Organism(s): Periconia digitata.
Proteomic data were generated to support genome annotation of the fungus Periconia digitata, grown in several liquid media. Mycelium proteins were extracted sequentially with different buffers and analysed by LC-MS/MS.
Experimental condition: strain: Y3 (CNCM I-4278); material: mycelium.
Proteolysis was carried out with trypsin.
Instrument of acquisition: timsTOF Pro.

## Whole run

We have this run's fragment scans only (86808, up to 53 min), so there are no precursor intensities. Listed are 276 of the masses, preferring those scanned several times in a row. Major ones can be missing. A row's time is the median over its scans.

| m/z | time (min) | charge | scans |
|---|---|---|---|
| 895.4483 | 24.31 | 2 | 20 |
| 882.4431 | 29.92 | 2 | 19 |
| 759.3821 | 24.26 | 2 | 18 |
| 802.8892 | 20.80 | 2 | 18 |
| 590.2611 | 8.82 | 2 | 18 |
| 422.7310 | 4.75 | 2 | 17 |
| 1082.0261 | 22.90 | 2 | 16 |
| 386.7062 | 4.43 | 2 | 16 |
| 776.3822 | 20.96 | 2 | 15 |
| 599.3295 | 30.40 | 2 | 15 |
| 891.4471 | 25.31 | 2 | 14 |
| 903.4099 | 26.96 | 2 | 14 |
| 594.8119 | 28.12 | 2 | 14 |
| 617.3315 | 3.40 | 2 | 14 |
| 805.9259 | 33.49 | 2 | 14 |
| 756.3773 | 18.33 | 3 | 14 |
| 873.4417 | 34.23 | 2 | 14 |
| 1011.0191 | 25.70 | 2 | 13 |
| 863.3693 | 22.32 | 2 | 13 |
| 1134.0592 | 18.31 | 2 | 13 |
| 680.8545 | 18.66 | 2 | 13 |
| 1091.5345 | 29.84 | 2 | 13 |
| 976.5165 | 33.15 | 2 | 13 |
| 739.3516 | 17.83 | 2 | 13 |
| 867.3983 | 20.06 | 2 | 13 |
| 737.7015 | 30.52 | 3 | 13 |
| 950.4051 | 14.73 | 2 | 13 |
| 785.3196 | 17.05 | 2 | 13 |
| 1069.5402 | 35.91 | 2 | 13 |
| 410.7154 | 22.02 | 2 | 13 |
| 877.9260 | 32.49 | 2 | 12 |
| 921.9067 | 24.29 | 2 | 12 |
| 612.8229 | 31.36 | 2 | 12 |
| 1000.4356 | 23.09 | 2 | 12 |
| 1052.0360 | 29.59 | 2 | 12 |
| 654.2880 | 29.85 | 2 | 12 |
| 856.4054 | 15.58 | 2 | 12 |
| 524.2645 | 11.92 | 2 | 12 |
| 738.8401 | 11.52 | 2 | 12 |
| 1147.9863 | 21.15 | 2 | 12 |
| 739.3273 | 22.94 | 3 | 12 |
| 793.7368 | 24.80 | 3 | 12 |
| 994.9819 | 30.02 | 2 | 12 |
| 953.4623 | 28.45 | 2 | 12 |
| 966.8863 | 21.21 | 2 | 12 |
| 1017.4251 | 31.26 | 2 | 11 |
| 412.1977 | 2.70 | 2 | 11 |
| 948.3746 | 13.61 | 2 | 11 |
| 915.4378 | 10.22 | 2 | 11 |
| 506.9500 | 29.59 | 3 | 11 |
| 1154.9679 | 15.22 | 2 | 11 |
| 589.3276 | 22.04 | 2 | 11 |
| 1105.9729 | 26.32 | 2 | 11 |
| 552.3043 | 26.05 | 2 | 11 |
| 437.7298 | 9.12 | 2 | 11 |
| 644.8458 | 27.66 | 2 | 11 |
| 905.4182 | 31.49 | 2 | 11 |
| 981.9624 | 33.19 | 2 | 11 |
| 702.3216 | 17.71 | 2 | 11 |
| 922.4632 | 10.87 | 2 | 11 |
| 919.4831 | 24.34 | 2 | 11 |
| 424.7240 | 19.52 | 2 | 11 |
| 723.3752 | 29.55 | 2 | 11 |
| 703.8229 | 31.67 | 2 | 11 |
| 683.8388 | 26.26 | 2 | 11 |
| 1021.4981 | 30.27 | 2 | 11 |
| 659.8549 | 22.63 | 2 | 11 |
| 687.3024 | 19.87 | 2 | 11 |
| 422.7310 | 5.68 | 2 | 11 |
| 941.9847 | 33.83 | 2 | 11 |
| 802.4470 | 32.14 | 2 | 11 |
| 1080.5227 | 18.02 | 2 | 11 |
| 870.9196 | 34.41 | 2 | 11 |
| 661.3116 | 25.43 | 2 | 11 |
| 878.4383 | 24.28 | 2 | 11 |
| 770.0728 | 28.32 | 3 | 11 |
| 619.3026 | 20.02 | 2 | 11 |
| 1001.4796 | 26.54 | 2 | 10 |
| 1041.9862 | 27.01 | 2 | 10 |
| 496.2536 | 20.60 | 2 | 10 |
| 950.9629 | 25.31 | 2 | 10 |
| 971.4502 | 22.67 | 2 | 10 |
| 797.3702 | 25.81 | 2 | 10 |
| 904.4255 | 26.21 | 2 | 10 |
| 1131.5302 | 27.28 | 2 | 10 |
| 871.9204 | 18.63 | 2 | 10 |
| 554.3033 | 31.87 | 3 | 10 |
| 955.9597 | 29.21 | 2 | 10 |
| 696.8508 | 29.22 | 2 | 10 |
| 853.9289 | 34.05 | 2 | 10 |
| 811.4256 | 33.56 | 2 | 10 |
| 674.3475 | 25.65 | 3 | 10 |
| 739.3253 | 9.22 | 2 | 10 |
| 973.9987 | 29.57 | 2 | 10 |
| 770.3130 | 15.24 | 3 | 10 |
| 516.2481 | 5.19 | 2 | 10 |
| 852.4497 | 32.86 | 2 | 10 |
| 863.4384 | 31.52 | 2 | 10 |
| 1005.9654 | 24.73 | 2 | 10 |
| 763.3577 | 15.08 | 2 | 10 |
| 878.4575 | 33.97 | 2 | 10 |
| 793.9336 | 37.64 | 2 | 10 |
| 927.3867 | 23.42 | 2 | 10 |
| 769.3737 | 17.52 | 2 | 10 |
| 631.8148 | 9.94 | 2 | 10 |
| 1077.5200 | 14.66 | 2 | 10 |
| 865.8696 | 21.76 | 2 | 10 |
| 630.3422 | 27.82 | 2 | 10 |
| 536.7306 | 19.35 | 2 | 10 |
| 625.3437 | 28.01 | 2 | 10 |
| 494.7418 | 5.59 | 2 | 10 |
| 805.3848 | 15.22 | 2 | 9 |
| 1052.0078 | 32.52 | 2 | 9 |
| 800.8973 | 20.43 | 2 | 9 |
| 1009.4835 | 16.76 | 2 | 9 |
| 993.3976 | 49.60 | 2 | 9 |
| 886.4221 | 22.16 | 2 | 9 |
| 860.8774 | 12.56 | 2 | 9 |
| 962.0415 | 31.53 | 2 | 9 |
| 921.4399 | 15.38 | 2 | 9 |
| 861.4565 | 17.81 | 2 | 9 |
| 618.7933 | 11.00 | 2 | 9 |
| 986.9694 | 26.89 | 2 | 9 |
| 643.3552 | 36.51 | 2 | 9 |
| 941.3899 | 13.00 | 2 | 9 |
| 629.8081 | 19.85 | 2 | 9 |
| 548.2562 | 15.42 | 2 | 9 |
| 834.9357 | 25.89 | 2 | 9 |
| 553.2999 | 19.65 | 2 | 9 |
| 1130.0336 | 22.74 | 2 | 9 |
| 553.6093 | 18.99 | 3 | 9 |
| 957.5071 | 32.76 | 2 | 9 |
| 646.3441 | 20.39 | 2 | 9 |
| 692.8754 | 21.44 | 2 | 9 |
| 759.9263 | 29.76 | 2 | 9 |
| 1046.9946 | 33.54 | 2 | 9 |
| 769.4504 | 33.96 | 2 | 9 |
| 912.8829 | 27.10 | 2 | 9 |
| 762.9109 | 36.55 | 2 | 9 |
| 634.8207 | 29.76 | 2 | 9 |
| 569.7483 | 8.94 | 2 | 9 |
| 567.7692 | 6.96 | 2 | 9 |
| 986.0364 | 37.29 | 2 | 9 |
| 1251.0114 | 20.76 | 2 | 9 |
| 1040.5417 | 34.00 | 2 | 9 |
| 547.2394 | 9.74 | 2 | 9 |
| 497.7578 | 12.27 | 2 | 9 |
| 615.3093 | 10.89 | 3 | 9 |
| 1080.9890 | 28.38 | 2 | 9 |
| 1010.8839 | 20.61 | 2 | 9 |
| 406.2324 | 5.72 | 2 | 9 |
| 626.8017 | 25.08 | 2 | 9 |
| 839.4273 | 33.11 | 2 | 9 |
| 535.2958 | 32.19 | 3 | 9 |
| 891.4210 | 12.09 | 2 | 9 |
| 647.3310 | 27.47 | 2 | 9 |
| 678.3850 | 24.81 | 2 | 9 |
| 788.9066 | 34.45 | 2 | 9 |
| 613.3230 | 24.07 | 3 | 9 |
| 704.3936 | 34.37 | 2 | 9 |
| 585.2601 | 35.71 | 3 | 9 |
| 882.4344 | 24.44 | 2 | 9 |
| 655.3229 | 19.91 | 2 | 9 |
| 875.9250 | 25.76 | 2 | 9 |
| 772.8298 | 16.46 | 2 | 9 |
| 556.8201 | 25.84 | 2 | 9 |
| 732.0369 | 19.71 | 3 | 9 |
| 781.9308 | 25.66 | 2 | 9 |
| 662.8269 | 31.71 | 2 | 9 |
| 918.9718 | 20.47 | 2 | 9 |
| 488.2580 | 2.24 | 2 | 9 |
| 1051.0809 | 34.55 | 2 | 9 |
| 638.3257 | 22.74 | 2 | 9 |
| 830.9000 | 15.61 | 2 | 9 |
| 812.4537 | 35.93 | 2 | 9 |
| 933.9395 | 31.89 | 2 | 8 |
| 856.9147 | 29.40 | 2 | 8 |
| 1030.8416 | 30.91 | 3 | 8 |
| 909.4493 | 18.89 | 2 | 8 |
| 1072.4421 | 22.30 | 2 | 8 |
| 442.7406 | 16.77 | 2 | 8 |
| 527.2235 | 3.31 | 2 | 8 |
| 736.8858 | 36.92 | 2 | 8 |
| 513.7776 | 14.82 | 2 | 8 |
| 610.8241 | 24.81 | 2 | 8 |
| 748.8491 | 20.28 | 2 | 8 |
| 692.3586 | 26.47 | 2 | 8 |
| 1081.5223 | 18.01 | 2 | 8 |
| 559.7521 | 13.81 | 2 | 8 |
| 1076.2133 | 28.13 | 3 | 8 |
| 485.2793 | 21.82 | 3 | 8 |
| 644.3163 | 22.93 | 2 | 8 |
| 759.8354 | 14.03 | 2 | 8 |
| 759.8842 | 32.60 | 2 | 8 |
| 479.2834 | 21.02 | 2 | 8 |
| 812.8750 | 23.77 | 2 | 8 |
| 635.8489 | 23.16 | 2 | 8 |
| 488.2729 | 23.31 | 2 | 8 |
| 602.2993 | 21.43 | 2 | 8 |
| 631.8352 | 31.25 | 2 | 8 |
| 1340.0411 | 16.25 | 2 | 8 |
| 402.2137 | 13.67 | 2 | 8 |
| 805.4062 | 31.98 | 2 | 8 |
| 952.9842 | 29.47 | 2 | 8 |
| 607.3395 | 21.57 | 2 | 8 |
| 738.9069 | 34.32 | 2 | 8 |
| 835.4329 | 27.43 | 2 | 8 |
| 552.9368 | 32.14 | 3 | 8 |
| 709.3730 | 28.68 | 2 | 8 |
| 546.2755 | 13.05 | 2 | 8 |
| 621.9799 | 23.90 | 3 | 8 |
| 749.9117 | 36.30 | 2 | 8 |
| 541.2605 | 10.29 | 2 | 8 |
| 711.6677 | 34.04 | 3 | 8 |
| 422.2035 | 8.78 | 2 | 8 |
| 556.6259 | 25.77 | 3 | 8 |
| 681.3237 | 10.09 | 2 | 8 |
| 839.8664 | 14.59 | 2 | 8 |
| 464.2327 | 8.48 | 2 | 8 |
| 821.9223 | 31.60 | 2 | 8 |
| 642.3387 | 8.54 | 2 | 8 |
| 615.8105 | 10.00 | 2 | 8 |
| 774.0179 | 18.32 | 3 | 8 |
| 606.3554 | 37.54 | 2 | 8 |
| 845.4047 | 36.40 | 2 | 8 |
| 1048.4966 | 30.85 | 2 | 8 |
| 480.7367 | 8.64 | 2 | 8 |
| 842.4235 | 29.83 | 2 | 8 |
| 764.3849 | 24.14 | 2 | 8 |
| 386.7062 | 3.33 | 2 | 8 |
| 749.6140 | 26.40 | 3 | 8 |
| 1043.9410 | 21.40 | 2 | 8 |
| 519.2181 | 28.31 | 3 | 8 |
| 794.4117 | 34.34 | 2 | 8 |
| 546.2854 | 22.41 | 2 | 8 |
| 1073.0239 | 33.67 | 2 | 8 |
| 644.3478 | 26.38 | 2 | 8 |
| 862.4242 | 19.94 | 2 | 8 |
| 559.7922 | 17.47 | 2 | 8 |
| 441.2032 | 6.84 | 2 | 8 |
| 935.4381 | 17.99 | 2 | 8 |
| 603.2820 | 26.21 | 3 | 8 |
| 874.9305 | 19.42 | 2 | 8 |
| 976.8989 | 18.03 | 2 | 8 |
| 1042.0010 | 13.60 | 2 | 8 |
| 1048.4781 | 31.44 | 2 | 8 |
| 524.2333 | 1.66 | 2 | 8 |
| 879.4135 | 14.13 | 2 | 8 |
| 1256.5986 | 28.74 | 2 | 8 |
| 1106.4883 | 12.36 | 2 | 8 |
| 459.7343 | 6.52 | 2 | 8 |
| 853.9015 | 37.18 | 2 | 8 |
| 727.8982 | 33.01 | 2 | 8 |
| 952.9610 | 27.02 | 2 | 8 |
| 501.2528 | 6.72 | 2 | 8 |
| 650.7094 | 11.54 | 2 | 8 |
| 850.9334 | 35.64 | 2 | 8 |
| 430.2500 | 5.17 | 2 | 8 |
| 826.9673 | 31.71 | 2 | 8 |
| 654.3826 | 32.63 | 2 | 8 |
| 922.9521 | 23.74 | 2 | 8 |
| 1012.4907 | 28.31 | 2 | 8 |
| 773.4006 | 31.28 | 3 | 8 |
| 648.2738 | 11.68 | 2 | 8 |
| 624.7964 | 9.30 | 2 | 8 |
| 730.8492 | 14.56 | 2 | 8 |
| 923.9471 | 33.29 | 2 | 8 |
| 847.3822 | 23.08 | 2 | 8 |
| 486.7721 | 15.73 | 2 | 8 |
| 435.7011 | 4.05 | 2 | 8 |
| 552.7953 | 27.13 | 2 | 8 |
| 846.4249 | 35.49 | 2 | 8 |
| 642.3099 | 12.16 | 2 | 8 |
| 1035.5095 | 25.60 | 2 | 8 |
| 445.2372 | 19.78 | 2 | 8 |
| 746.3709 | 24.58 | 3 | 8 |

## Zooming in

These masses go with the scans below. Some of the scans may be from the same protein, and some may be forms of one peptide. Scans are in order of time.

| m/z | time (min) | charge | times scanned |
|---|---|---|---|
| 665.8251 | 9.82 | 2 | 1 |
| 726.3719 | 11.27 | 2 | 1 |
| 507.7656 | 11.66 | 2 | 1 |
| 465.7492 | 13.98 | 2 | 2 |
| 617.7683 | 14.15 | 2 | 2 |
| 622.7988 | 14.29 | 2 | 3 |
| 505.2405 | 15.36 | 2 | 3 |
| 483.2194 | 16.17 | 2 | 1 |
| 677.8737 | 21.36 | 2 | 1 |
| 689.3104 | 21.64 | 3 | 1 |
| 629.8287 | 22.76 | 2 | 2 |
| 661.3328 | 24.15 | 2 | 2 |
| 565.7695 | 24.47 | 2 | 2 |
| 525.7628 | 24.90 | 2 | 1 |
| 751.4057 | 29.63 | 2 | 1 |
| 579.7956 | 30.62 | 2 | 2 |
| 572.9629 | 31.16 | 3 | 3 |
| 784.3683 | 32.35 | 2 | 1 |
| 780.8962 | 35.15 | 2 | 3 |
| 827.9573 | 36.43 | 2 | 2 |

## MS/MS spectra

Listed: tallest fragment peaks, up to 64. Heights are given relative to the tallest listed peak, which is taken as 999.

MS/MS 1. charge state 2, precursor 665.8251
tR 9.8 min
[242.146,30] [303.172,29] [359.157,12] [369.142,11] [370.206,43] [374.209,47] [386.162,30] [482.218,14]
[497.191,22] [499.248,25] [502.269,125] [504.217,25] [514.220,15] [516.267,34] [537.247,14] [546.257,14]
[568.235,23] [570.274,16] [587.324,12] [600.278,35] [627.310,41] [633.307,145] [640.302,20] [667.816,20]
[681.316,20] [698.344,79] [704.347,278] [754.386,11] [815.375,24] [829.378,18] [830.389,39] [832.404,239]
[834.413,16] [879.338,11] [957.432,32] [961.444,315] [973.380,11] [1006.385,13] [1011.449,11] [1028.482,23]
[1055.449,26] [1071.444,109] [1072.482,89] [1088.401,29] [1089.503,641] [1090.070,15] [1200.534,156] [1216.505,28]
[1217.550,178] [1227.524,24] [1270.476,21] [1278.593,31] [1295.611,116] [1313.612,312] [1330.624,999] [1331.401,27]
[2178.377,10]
Peptide call: LQQEQAMQAQR
Estimated probability: 99%
From: Cytoskeleton assembly control protein (PDIGIT_LOCUS8702, A0A9W4UFQ7)
Fragment ions:
| m/z | ion |
|---|---|
| 242.146 | b2 |
| 303.172 | y2 |
| 370.206 | b3 |
| 374.209 | y3 |
| 386.162 | int. QQE |
| 482.218 | b4-NH3 |
| 499.248 | b4 |
| 502.269 | y4 |
| 514.220 | int. QQEQ |
| 600.278 | y10-H2O++ |
| 627.310 | b5 |
| 633.307 | y5 |
| 681.316 | b6-NH3 |
| 698.344 | b6 |
| 704.347 | y6 |
| 815.375 | y7-NH3 |
| 829.378 | b7 |
| 832.404 | y7 |
| 957.432 | b8 |
| 961.444 | y8 |
| 1011.449 | b9-NH3 |
| 1028.482 | b9 |
| 1072.482 | y9-NH3 |
| 1089.503 | y9 |
| 1200.534 | y10-NH3 |
| 1217.550 | y10 |

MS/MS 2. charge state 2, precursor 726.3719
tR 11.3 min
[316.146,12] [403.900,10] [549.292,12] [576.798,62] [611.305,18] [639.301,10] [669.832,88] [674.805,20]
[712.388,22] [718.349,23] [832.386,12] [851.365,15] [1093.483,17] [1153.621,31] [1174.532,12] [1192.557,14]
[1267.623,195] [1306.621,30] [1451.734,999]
Peptide call: IADGPNATHSEVIK
Estimated probability: 99%
From: Cytoskeleton assembly control protein (PDIGIT_LOCUS8702, A0A9W4UFQ7)
Fragment ions:
| m/z | ion |
|---|---|
| 316.146 | int. SEV |
| 576.798 | y11++ |
| 639.301 | b7 |
| 669.832 | y13++ |
| 712.388 | y6 |
| 1093.483 | b11 |
| 1174.532 | b12-H2O |
| 1192.557 | b12 |
| 1267.623 | y12 |
| 1451.734 | precursor |

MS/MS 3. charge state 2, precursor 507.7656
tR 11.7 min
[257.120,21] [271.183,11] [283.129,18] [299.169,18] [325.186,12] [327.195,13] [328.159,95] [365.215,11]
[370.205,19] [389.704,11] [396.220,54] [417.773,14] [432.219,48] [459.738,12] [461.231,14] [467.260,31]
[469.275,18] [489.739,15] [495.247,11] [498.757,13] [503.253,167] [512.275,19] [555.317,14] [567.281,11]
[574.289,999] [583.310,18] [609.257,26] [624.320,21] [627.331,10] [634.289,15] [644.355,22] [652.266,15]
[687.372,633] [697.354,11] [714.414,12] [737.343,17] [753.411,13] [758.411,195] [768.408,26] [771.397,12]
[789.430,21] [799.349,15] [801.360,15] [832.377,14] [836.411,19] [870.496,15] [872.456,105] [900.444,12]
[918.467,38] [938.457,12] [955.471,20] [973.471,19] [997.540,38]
Peptide call: AANAIAAAADR
Estimated probability: 99%
From: Cytoskeleton assembly control protein (PDIGIT_LOCUS8702, A0A9W4UFQ7)
Fragment ions:
| m/z | ion |
|---|---|
| 257.120 | b3 |
| 299.169 | int. NAI |
| 328.159 | b4 |
| 370.205 | int. ANAI |
| 432.219 | y4 |
| 495.247 | b6-NH3 |
| 498.757 | precursor-H2O++ |
| 503.253 | y5 |
| 512.275 | b6 |
| 555.317 | a7 |
| 574.289 | y6 |
| 583.310 | b7 |
| 687.372 | y7 |
| 758.411 | y8 |
| 872.456 | y9 |

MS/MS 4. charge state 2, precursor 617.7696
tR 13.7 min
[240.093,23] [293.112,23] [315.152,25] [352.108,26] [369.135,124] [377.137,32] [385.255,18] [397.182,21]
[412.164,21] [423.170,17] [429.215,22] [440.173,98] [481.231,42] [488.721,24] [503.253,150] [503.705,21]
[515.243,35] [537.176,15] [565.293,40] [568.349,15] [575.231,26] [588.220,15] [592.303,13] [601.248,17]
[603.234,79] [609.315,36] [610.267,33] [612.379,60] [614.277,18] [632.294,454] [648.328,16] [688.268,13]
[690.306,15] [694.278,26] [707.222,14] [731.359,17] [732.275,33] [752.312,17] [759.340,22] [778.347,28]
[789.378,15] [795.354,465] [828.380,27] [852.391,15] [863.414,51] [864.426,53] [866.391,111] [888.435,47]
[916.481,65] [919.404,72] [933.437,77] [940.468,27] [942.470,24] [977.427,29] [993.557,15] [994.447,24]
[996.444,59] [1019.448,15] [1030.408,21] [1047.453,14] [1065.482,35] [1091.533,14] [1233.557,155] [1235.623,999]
Peptide call: (pyro)-QQEAYEAEQR
Estimated probability: 90%
From: Cytoskeleton assembly control protein (PDIGIT_LOCUS8702, A0A9W4UFQ7)
Fragment ions:
| m/z | ion |
|---|---|
| 240.093 | b2 |
| 352.108 | b3-NH3 |
| 369.135 | b3 |
| 440.173 | b4 |
| 503.253 | y4 |
| 603.234 | b5 |
| 614.277 | y5-H2O |
| 632.294 | y5 |
| 732.275 | b6 |
| 795.354 | y6 |
| 866.391 | y7 |
| 977.427 | y8-H2O |

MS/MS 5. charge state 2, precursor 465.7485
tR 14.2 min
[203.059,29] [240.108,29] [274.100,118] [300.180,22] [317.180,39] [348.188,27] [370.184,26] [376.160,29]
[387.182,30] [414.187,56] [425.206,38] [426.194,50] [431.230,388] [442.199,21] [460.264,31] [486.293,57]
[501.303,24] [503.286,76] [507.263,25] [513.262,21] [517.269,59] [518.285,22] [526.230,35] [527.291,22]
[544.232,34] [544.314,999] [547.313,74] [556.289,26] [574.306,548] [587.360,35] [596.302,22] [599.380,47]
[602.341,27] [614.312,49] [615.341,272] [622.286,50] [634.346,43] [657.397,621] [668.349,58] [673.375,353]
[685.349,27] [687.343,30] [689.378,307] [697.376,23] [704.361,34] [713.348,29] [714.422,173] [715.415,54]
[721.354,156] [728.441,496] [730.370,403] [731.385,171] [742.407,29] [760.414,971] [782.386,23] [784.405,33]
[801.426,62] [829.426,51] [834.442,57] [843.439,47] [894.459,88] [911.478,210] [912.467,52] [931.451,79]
Peptide call: SDALINAAR
Estimated probability: 90%
From: Cytoskeleton assembly control protein (PDIGIT_LOCUS8702, A0A9W4UFQ7)
Fragment ions:
| m/z | ion |
|---|---|
| 274.100 | b3 |
| 387.182 | b4 |
| 431.230 | y4 |
| 527.291 | y5-NH3 |
| 544.314 | y5 |
| 596.302 | b6-H2O |
| 614.312 | b6 |
| 657.397 | y6 |
| 685.349 | b7 |
| 728.441 | y7 |

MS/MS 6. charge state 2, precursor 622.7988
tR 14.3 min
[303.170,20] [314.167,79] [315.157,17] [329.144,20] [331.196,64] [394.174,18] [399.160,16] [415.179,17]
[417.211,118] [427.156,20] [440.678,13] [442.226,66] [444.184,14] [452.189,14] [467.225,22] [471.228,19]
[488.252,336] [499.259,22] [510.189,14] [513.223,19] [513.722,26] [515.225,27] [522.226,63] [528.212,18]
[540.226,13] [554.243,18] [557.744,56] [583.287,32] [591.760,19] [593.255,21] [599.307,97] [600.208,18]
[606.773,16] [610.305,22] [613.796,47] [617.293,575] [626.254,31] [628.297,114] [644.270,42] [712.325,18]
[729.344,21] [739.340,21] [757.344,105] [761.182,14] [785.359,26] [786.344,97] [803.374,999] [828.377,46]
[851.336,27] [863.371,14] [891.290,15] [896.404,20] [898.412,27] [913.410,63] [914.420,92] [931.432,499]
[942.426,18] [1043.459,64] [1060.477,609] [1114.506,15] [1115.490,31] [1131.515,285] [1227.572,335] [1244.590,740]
Peptide call: LAEQWEANQR
Estimated probability: 99%
From: Cytoskeleton assembly control protein (PDIGIT_LOCUS8702, A0A9W4UFQ7)
Fragment ions:
| m/z | ion |
|---|---|
| 303.170 | y2 |
| 314.167 | b3 |
| 329.144 | int. AEQ |
| 417.211 | y3 |
| 442.226 | b4 |
| 444.184 | int. EQW |
| 471.228 | y4-NH3 |
| 488.252 | y4 |
| 522.226 | y8-NH3++ |
| 557.744 | y9-NH3++ |
| 613.796 | precursor-H2O++ |
| 617.293 | y5 |
| 628.297 | b5 |
| 739.340 | b6-H2O |
| 757.344 | b6 |
| 785.359 | y6-H2O |
| 786.344 | y6-NH3 |
| 803.374 | y6 |
| 828.377 | b7 |
| 913.410 | y7-H2O |
| 914.420 | y7-NH3 |
| 931.432 | y7 |
| 942.426 | b8 |
| 1043.459 | y8-NH3 |
| 1060.477 | y8 |
| 1131.515 | y9 |
| 1244.590 | precursor |

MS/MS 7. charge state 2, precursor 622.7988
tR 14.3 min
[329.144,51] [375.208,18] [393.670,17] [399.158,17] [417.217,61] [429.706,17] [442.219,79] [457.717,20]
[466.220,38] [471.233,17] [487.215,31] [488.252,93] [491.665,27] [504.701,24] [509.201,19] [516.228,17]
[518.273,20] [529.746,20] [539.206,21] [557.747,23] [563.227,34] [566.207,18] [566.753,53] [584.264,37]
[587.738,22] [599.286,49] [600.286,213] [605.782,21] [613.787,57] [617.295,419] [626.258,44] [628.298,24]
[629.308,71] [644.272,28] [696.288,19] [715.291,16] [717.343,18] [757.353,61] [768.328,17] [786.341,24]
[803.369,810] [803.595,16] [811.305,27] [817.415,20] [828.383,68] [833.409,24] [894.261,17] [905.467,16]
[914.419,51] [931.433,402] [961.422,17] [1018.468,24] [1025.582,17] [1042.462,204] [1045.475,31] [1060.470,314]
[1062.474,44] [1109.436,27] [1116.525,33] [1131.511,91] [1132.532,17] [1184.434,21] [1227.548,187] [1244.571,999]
The same precursor as scan 6 and at about the same time. The peaks in common include scan 6's b7, y3, y4, y5, y6, y7, y8 and y9.
Peptide call: LAEQWEANQR
Estimated probability: 99%
From: Cytoskeleton assembly control protein (PDIGIT_LOCUS8702, A0A9W4UFQ7)
Fragment ions:
| m/z | ion |
|---|---|
| 329.144 | int. AEQ |
| 393.670 | y6-NH3++ |
| 417.217 | y3 |
| 442.219 | b4 |
| 466.220 | y7++ |
| 471.233 | y4-NH3 |
| 488.252 | y4 |
| 557.747 | y9-NH3++ |
| 599.286 | y5-H2O |
| 613.787 | precursor-H2O++ |
| 617.295 | y5 |
| 628.298 | b5 |
| 757.353 | b6 |
| 786.341 | y6-NH3 |
| 803.369 | y6 |
| 828.383 | b7 |
| 914.419 | y7-NH3 |
| 931.433 | y7 |
| 1042.462 | y8-H2O |
| 1060.470 | y8 |
| 1131.511 | y9 |

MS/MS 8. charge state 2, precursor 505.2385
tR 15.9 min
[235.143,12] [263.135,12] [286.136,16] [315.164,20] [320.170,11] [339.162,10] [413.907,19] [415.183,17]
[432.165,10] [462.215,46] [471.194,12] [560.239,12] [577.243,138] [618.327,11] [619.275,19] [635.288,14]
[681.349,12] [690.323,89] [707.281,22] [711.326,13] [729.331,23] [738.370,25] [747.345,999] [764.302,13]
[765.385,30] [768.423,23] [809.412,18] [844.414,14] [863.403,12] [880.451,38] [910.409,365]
Peptide call: VYGLDEEGK
Estimated probability: 99%
From: Cytoskeleton assembly control protein (PDIGIT_LOCUS8702, A0A9W4UFQ7)
Fragment ions:
| m/z | ion |
|---|---|
| 235.143 | a2 |
| 263.135 | b2 |
| 286.136 | int. GLD |
| 315.164 | y3-H2O |
| 462.215 | y4 |
| 577.243 | y5 |
| 690.323 | y6 |
| 729.331 | y7-H2O |
| 747.345 | y7 |
| 910.409 | y8 |

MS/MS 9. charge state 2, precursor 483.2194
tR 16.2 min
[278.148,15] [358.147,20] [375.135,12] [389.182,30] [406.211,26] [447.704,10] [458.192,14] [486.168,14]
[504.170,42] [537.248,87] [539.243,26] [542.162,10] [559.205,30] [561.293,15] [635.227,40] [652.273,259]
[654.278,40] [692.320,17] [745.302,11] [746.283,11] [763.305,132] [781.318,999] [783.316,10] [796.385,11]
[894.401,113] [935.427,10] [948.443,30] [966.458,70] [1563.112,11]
Peptide call: ALEDMQMK
Estimated probability: 99%
From: Cytoskeleton assembly control protein (PDIGIT_LOCUS8702, A0A9W4UFQ7)
Fragment ions:
| m/z | ion |
|---|---|
| 278.148 | y2 |
| 389.182 | y3-NH3 |
| 406.211 | y3 |
| 447.704 | y7++ |
| 504.170 | int. EDMQ |
| 537.248 | y4 |
| 652.273 | y5 |
| 763.305 | y6-H2O |
| 781.318 | y6 |
| 894.401 | y7 |

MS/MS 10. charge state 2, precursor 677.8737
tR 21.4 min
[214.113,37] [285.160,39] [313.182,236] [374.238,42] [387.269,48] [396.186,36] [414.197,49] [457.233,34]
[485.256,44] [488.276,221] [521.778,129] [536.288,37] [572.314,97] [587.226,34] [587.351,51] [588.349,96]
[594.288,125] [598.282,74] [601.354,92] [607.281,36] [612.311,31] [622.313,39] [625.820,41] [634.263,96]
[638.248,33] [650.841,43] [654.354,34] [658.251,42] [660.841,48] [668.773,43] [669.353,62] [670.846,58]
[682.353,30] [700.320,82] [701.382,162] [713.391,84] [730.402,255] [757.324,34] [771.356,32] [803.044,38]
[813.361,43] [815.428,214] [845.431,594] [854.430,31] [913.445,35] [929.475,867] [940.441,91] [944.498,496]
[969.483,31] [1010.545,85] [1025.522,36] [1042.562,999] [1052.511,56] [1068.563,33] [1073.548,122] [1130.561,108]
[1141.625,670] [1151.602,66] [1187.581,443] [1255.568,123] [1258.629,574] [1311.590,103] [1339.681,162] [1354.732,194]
Peptide call: NVVINNNAEVLR
Estimated probability: 99%
From: Cytoskeleton assembly control protein (PDIGIT_LOCUS8702, A0A9W4UFQ7)
Fragment ions:
| m/z | ion |
|---|---|
| 214.113 | b2 |
| 313.182 | b3 |
| 387.269 | y3 |
| 414.197 | int. NAEV |
| 521.778 | y9++ |
| 587.351 | y5 |
| 654.354 | b6 |
| 669.353 | precursor-NH3++ |
| 701.382 | y6 |
| 815.428 | y7 |
| 929.475 | y8 |
| 1025.522 | y9-NH3 |
| 1042.562 | y9 |
| 1141.625 | y10 |
| 1354.732 | precursor |

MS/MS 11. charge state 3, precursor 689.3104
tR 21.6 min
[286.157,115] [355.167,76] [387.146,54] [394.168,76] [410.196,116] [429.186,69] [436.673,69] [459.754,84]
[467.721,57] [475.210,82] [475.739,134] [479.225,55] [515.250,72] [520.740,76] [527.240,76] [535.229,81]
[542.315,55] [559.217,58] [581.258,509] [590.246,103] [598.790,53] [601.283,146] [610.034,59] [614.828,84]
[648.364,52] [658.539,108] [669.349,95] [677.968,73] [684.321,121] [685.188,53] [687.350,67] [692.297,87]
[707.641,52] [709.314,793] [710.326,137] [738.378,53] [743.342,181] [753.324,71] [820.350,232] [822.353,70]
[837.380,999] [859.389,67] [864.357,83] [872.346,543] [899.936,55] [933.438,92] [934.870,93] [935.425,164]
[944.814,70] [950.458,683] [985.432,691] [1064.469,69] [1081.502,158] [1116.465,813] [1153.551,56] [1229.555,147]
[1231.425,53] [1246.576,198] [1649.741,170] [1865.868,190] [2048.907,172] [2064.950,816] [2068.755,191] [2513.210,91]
Peptide call: AQYEHDQLMLQQYDQR
Estimated probability: 90%
From: Cytoskeleton assembly control protein (PDIGIT_LOCUS8702, A0A9W4UFQ7)
Fragment ions:
| m/z | ion |
|---|---|
| 355.167 | y5++ |
| 410.196 | y6-H2O++ |
| 436.673 | b7++ |
| 475.739 | y7++ |
| 581.258 | y4 |
| 692.297 | y5-NH3 |
| 709.314 | y5 |
| 710.326 | y11-H2O++ |
| 743.342 | b12++ |
| 820.350 | y6-NH3 |
| 837.380 | y6 |
| 872.346 | b7 |
| 933.438 | y7-NH3 |
| 950.458 | y7 |
| 985.432 | b8 |
| 1064.469 | y8-NH3 |
| 1081.502 | y8 |
| 1116.465 | b9 |
| 1229.555 | b10 |

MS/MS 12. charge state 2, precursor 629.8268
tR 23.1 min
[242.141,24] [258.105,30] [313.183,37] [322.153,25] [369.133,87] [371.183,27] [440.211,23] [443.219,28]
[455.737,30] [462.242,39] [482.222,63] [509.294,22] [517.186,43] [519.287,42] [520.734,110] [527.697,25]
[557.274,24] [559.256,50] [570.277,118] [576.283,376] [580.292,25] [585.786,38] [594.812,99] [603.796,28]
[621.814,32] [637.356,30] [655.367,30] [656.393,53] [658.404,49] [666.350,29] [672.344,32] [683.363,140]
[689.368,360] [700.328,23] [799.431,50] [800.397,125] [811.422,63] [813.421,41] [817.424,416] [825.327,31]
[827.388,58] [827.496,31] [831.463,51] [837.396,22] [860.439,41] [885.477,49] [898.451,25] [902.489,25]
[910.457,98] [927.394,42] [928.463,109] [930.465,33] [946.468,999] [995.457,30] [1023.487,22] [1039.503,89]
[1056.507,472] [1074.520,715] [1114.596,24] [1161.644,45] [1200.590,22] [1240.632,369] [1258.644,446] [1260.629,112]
Peptide call: ALQEQLNTWR
Estimated probability: 99%
From: Cytoskeleton assembly control protein (PDIGIT_LOCUS8702, A0A9W4UFQ7)
Fragment ions:
| m/z | ion |
|---|---|
| 258.105 | int. QE |
| 313.183 | b3 |
| 462.242 | y3 |
| 559.256 | y4-NH3 |
| 570.277 | b5 |
| 576.283 | y4 |
| 585.786 | y9-NH3++ |
| 655.367 | a6 |
| 672.344 | y5-NH3 |
| 683.363 | b6 |
| 689.368 | y5 |
| 800.397 | y6-NH3 |
| 817.424 | y6 |
| 898.451 | b8 |
| 928.463 | y7-H2O |
| 946.468 | y7 |
| 1056.507 | y8-H2O |
| 1074.520 | y8 |
| 1258.644 | precursor |

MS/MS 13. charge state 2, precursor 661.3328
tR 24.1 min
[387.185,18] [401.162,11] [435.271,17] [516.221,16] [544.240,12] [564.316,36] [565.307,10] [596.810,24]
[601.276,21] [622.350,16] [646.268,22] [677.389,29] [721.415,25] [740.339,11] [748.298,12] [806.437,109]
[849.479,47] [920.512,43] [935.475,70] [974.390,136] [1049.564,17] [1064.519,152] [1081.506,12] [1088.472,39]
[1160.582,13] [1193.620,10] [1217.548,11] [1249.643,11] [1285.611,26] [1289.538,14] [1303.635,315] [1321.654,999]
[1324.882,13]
Peptide call: EKEEELEIFR
Estimated probability: 99%
From: Cytoskeleton assembly control protein (PDIGIT_LOCUS8702, A0A9W4UFQ7)
Fragment ions:
| m/z | ion |
|---|---|
| 387.185 | b3 |
| 435.271 | y3 |
| 516.221 | b4 |
| 564.316 | y4 |
| 596.810 | y9++ |
| 677.389 | y5 |
| 740.339 | b6-H2O |
| 806.437 | y6 |
| 935.475 | y7 |
| 1064.519 | y8 |
| 1321.654 | precursor |
Looks chimeric with: AAEEAQVTFNIK (2+), giving b4 401.162, y5 622.350, y6 721.415, y7 849.479, y8 920.512

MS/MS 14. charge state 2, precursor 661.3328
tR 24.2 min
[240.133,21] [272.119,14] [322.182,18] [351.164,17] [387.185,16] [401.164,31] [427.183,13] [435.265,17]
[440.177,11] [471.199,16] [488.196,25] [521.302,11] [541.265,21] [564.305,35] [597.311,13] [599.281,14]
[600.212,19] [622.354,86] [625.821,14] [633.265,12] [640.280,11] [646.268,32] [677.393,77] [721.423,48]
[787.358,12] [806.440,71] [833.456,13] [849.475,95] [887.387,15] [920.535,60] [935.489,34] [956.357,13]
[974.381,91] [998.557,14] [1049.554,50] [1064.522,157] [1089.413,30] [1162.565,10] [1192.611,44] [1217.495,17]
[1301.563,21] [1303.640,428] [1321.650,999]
Same precursor as scan 13 and at about the same time. Recurring here: scan 13's b3, y3, y4, y5, y6, y7 and y8.
Peptide call: EKEEELEIFR
Estimated probability: 99%
From: Cytoskeleton assembly control protein (PDIGIT_LOCUS8702, A0A9W4UFQ7)
Fragment ions:
| m/z | ion |
|---|---|
| 240.133 | b2-H2O |
| 322.182 | y2 |
| 387.185 | b3 |
| 435.265 | y3 |
| 564.305 | y4 |
| 677.393 | y5 |
| 806.440 | y6 |
| 887.387 | b7 |
| 935.489 | y7 |
| 1064.522 | y8 |
| 1192.611 | y9 |
| 1321.650 | precursor |
Looks chimeric with: AAEEAQVTFNIK (2+), giving b4 401.164, y4 521.302, y5 622.354, y6 721.423, y7 849.475, y9 1049.554

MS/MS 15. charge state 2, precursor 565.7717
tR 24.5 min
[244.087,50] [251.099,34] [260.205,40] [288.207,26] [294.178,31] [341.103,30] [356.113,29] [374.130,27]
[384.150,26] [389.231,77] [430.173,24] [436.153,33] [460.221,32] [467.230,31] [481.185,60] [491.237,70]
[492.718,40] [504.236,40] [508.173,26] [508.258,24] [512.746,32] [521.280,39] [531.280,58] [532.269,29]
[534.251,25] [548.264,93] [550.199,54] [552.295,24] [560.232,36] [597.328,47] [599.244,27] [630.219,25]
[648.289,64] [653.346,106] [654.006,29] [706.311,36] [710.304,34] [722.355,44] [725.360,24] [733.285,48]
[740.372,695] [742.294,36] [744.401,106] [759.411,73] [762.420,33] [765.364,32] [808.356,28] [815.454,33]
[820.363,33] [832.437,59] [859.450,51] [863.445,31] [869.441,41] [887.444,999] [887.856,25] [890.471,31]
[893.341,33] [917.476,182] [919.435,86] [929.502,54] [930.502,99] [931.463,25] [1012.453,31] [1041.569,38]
Peptide call: DQFSTYELK
Estimated probability: 99%
From: Cytoskeleton assembly control protein (PDIGIT_LOCUS8702, A0A9W4UFQ7)
Fragment ions:
| m/z | ion |
|---|---|
| 244.087 | b2 |
| 374.130 | b3-NH3 |
| 389.231 | y3 |
| 481.185 | int. STYE |
| 508.258 | y8++ |
| 552.295 | y4 |
| 653.346 | y5 |
| 722.355 | y6-H2O |
| 740.372 | y6 |
| 742.294 | b6 |
| 869.441 | y7-H2O |
| 887.444 | y7 |

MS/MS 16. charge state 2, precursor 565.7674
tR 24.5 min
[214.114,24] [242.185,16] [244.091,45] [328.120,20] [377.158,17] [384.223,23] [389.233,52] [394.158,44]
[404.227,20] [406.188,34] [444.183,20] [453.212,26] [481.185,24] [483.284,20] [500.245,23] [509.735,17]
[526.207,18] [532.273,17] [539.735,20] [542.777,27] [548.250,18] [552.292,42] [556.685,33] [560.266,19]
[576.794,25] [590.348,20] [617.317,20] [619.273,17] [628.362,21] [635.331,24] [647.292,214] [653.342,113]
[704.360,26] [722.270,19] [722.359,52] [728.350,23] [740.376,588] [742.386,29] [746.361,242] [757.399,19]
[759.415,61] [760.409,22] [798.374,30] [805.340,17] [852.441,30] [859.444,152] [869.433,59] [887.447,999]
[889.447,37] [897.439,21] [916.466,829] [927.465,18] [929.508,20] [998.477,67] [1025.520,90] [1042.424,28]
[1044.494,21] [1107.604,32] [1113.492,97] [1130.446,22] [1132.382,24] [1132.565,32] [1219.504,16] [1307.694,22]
The same precursor as scan 15 and at about the same time. The peaks in common include that scan's b2, y3, y4, y5, y6 and y7.
Peptide call: DQFSTYELK
Estimated probability: 99%
From: Cytoskeleton assembly control protein (PDIGIT_LOCUS8702, A0A9W4UFQ7)
Fragment ions:
| m/z | ion |
|---|---|
| 242.185 | y2-H2O |
| 244.091 | b2 |
| 389.233 | y3 |
| 394.158 | int. TYE |
| 481.185 | int. STYE |
| 552.292 | y4 |
| 635.331 | y5-H2O |
| 653.342 | y5 |
| 722.359 | y6-H2O |
| 740.376 | y6 |
| 869.433 | y7-H2O |
| 887.447 | y7 |
| 998.477 | y8-NH3 |

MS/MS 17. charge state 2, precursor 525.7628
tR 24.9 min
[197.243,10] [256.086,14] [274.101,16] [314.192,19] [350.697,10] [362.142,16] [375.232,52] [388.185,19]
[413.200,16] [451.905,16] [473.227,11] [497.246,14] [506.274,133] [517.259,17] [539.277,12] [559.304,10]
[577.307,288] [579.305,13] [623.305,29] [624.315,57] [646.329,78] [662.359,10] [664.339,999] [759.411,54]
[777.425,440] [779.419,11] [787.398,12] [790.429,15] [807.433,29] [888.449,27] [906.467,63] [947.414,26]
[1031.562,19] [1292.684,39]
Peptide call: GSELSAMLSR
Estimated probability: 99%
From: Cytoskeleton assembly control protein (PDIGIT_LOCUS8702, A0A9W4UFQ7)
Fragment ions:
| m/z | ion |
|---|---|
| 256.086 | b3-H2O |
| 274.101 | b3 |
| 375.232 | y3 |
| 497.246 | y9++ |
| 506.274 | y4 |
| 559.304 | y5-H2O |
| 577.307 | y5 |
| 646.329 | y6-H2O |
| 664.339 | y6 |
| 759.411 | y7-H2O |
| 777.425 | y7 |
| 888.449 | y8-H2O |
| 906.467 | y8 |

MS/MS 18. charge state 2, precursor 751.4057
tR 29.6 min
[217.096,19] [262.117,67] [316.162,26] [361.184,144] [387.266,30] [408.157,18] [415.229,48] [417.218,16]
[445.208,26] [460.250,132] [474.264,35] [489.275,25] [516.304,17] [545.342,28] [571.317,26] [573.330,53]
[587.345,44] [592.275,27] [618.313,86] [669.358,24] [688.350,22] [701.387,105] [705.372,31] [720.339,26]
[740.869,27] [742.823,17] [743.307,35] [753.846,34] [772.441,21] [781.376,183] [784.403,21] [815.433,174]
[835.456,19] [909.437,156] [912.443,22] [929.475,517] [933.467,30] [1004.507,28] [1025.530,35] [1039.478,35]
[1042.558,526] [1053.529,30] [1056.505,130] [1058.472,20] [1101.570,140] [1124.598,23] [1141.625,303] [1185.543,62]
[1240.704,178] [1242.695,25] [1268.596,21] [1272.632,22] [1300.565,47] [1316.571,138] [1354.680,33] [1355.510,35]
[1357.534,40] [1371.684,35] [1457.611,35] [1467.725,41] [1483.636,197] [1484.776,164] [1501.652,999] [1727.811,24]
Compared with scan 10, the neutral mass is about 147.06 Da heavier. The peaks in common include scan 10's y3, y5, y6, y7, y8, y9 and y10. Shifted by that mass: scan 10's b2 to 361.184 (b3 here), b3 to 460.250 (b4 here).
Peptide call: FNVVINNNAEVLR
Estimated probability: 99%
From: Cytoskeleton assembly control protein (PDIGIT_LOCUS8702, A0A9W4UFQ7)
Fragment ions:
| m/z | ion |
|---|---|
| 262.117 | b2 |
| 361.184 | b3 |
| 387.266 | y3 |
| 460.250 | b4 |
| 516.304 | y4 |
| 545.342 | a5 |
| 571.317 | y10++ |
| 573.330 | b5 |
| 587.345 | y5 |
| 669.358 | y12-NH3++ |
| 701.387 | y6 |
| 784.403 | b7-NH3 |
| 815.433 | y7 |
| 912.443 | y8-NH3 |
| 929.475 | y8 |
| 1025.530 | y9-NH3 |
| 1042.558 | y9 |
| 1124.598 | y10-NH3 |
| 1141.625 | y10 |
| 1240.704 | y11 |
Looks chimeric with: AIMEFQYESINR (2+), giving b4 445.208, y4 489.275, b5 592.275, y5 618.313, y6 781.376, y7 909.437, y8 1056.505, y9 1185.543

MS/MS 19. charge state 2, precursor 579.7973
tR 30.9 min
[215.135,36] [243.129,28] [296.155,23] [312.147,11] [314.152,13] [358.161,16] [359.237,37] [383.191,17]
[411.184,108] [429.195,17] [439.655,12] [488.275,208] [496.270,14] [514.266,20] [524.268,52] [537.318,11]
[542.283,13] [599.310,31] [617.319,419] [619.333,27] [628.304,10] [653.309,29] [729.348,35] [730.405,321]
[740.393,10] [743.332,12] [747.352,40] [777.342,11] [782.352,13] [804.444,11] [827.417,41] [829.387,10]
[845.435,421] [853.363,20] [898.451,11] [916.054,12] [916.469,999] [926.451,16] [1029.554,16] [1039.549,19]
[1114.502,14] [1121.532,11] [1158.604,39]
Peptide call: EIADLEEALR
Estimated probability: 99%
From: Cytoskeleton assembly control protein (PDIGIT_LOCUS8702, A0A9W4UFQ7)
Fragment ions:
| m/z | ion |
|---|---|
| 215.135 | a2 |
| 243.129 | b2 |
| 296.155 | b3-H2O |
| 358.161 | int. DLE |
| 359.237 | y3 |
| 411.184 | b4-H2O |
| 429.195 | b4 |
| 488.275 | y4 |
| 524.268 | b5-H2O |
| 542.283 | b5 |
| 599.310 | y5-H2O |
| 617.319 | y5 |
| 653.309 | b6-H2O |
| 730.405 | y6 |
| 782.352 | b7-H2O |
| 827.417 | y7-H2O |
| 845.435 | y7 |
| 898.451 | y8-H2O |
| 916.469 | y8 |
| 1029.554 | y9 |

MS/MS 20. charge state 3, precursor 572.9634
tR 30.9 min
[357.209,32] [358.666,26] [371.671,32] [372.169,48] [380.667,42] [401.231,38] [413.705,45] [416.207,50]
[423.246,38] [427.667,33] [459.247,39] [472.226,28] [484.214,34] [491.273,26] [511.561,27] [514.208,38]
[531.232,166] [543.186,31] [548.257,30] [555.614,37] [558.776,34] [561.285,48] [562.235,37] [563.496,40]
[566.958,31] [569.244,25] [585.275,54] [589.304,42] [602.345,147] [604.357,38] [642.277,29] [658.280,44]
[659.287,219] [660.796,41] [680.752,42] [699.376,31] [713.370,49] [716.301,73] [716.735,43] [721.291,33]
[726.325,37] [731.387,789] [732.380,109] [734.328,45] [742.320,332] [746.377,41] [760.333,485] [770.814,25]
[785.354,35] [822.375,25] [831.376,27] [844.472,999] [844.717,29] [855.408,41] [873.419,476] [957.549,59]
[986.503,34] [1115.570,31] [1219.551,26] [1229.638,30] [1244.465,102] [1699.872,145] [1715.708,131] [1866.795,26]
Peptide call: RAGMDQTLLELNDLK
Estimated probability: 99%
From: Cytoskeleton assembly control protein (PDIGIT_LOCUS8702, A0A9W4UFQ7)
Fragment ions:
| m/z | ion |
|---|---|
| 357.209 | y3-H2O |
| 371.671 | b7-H2O++ |
| 380.667 | b7++ |
| 416.207 | b4 |
| 514.208 | b5-NH3 |
| 531.232 | b5 |
| 566.958 | precursor-H2O+++ |
| 602.345 | y5 |
| 659.287 | b6 |
| 713.370 | y6-H2O |
| 731.387 | y6 |
| 742.320 | b7-H2O |
| 760.333 | b7 |
| 844.472 | y7 |
| 855.408 | b8-H2O |
| 873.419 | b8 |
| 957.549 | y8 |
| 986.503 | b9 |

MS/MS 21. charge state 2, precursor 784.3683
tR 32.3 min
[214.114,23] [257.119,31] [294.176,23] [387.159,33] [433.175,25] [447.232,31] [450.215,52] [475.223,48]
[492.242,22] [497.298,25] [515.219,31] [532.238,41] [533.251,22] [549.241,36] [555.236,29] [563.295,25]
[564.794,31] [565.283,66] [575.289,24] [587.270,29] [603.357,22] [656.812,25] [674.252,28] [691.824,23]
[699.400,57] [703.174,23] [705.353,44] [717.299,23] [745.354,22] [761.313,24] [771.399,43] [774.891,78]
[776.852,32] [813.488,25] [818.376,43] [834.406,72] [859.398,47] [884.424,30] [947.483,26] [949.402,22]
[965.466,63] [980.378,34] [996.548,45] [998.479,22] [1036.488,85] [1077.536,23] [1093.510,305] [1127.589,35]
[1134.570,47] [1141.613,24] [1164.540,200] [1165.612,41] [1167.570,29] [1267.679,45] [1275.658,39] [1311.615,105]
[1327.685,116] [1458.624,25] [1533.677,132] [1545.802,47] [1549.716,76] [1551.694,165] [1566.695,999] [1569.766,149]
Peptide call: ANAFAGAMGDVLSDTK
Estimated probability: 99%
From: Cytoskeleton assembly control protein (PDIGIT_LOCUS8702, A0A9W4UFQ7)
Fragment ions:
| m/z | ion |
|---|---|
| 257.119 | b3 |
| 387.159 | b4-NH3 |
| 447.232 | a5 |
| 450.215 | y4 |
| 475.223 | b5 |
| 515.219 | b6-NH3 |
| 532.238 | b6 |
| 563.295 | y5 |
| 691.824 | y14++ |
| 717.299 | b8-NH3 |
| 834.406 | y8 |
| 965.466 | y9 |
| 1036.488 | y10 |
| 1093.510 | y11 |
| 1164.540 | y12 |
| 1311.615 | y13 |

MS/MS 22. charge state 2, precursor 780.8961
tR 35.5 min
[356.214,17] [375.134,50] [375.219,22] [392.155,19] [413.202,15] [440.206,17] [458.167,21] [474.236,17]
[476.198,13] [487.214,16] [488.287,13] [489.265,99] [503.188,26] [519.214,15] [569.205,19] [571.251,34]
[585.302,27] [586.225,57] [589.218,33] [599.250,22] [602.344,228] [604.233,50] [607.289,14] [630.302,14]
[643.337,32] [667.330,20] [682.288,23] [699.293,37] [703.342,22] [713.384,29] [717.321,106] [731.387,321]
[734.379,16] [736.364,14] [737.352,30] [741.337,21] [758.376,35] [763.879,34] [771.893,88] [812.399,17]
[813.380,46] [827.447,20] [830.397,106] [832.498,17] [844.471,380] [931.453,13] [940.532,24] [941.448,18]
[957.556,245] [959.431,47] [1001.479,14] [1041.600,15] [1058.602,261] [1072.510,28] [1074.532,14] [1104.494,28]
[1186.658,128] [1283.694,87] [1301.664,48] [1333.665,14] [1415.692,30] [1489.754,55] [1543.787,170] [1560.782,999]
Compared with scan 20, the neutral mass is about 156.09 Da lighter. Recurring here: scan 20's y5, y6, y7 and y8. Moved by the same mass: that scan's b5 to 375.134 (b4 here), b6 to 503.188 (b5 here), b7 to 604.233 (b6 here), b8 to 717.321 (b7 here), b9 to 830.397 (b8 here).
Peptide call: AGMDQTLLELNDLK
Estimated probability: 99%
From: Cytoskeleton assembly control protein (PDIGIT_LOCUS8702, A0A9W4UFQ7)
Fragment ions:
| m/z | ion |
|---|---|
| 356.214 | int. LLE |
| 375.134 | b4 |
| 375.219 | y3 |
| 489.265 | y4 |
| 503.188 | b5 |
| 586.225 | b6-H2O |
| 602.344 | y5 |
| 604.233 | b6 |
| 713.384 | y6-H2O |
| 717.321 | b7 |
| 731.387 | y6 |
| 736.364 | y13-H2O++ |
| 771.893 | precursor-H2O++ |
| 812.399 | b8-H2O |
| 813.380 | b8-NH3 |
| 827.447 | y7-NH3 |
| 830.397 | b8 |
| 844.471 | y7 |
| 931.453 | a9 |
| 940.532 | y8-NH3 |
| 941.448 | b9-H2O |
| 957.556 | y8 |
| 959.431 | b9 |
| 1058.602 | y9 |
| 1072.510 | b10 |
| 1186.658 | y10 |
| 1283.694 | y11-H2O |
| 1301.664 | y11 |
| 1415.692 | y12-NH3 |
| 1489.754 | y13 |
| 1560.782 | precursor |

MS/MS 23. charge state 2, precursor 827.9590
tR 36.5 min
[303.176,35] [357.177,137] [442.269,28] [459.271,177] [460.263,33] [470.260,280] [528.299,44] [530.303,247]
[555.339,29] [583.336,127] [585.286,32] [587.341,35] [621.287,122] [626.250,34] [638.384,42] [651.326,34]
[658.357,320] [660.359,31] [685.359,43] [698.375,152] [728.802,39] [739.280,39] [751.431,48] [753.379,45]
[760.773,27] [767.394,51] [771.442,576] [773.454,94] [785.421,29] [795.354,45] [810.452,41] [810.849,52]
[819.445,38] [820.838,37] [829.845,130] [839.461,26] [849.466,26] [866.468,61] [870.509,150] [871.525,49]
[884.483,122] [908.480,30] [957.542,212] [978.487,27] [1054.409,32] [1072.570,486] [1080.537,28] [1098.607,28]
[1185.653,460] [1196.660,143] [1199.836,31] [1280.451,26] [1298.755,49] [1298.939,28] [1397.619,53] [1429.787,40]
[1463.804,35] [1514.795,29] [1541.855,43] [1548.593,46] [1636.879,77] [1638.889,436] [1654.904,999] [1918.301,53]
Peptide call: INEIIDSVLQAGVQR
Estimated probability: 99%
From: Cytoskeleton assembly control protein (PDIGIT_LOCUS8702, A0A9W4UFQ7)
Fragment ions:
| m/z | ion |
|---|---|
| 303.176 | y2 |
| 357.177 | b3 |
| 459.271 | y4 |
| 470.260 | b4 |
| 530.303 | y5 |
| 583.336 | b5 |
| 658.357 | y6 |
| 698.375 | b6 |
| 767.394 | b7-H2O |
| 771.442 | y7 |
| 819.445 | precursor-NH3++ |
| 866.468 | b8-H2O |
| 870.509 | y8 |
| 884.483 | b8 |
| 957.542 | y9 |
| 1072.570 | y10 |
| 1185.653 | y11 |
| 1196.660 | b11 |
| 1298.755 | y12 |
| 1541.855 | y14 |
| 1654.904 | precursor |

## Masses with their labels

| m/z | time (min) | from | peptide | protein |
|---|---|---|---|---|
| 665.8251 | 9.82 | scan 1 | LQQEQAMQAQR | Cytoskeleton assembly control protein (A0A9W4UFQ7) |
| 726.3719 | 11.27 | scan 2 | IADGPNATHSEVIK | Cytoskeleton assembly control protein (A0A9W4UFQ7) |
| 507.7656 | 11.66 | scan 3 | AANAIAAAADR | Cytoskeleton assembly control protein (A0A9W4UFQ7) |
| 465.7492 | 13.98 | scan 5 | SDALINAAR | Cytoskeleton assembly control protein (A0A9W4UFQ7) |
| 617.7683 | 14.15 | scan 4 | (pyro)-QQEAYEAEQR | Cytoskeleton assembly control protein (A0A9W4UFQ7) |
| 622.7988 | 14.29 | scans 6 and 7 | LAEQWEANQR | Cytoskeleton assembly control protein (A0A9W4UFQ7) |
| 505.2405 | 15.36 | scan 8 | VYGLDEEGK | Cytoskeleton assembly control protein (A0A9W4UFQ7) |
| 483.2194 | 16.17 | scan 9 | ALEDMQMK | Cytoskeleton assembly control protein (A0A9W4UFQ7) |
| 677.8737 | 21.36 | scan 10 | NVVINNNAEVLR | Cytoskeleton assembly control protein (A0A9W4UFQ7) |
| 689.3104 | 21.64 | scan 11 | AQYEHDQLMLQQYDQR | Cytoskeleton assembly control protein (A0A9W4UFQ7) |
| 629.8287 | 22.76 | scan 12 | ALQEQLNTWR | Cytoskeleton assembly control protein (A0A9W4UFQ7) |
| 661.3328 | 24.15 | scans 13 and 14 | EKEEELEIFR | Cytoskeleton assembly control protein (A0A9W4UFQ7) |
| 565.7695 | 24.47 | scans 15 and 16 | DQFSTYELK | Cytoskeleton assembly control protein (A0A9W4UFQ7) |
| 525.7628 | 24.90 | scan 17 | GSELSAMLSR | Cytoskeleton assembly control protein (A0A9W4UFQ7) |
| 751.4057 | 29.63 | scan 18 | FNVVINNNAEVLR | Cytoskeleton assembly control protein (A0A9W4UFQ7) |
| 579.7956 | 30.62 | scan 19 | EIADLEEALR | Cytoskeleton assembly control protein (A0A9W4UFQ7) |
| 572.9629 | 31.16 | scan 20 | RAGMDQTLLELNDLK | Cytoskeleton assembly control protein (A0A9W4UFQ7) |
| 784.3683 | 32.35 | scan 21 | ANAFAGAMGDVLSDTK | Cytoskeleton assembly control protein (A0A9W4UFQ7) |
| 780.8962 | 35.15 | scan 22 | AGMDQTLLELNDLK | Cytoskeleton assembly control protein (A0A9W4UFQ7) |
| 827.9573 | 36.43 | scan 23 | INEIIDSVLQAGVQR | Cytoskeleton assembly control protein (A0A9W4UFQ7) |

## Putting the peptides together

- Scans 1, 2, 3, 4, 5, 6, 7, 8, 9, 10, 11, 12, 13, 14, 15, 16, 17, 18, 19, 20, 21, 22 and 23: 20 peptides of Cytoskeleton assembly control protein (PDIGIT_LOCUS8702, A0A9W4UFQ7). These scans cover residues 313-322, 324-344, 389-404, 432-441, 543-552, 556-565, 570-577, 591-614, 639-653, 699-712, 714-729, 741-749, 767-788, 824-834 and 844-852 of its 1048 residues.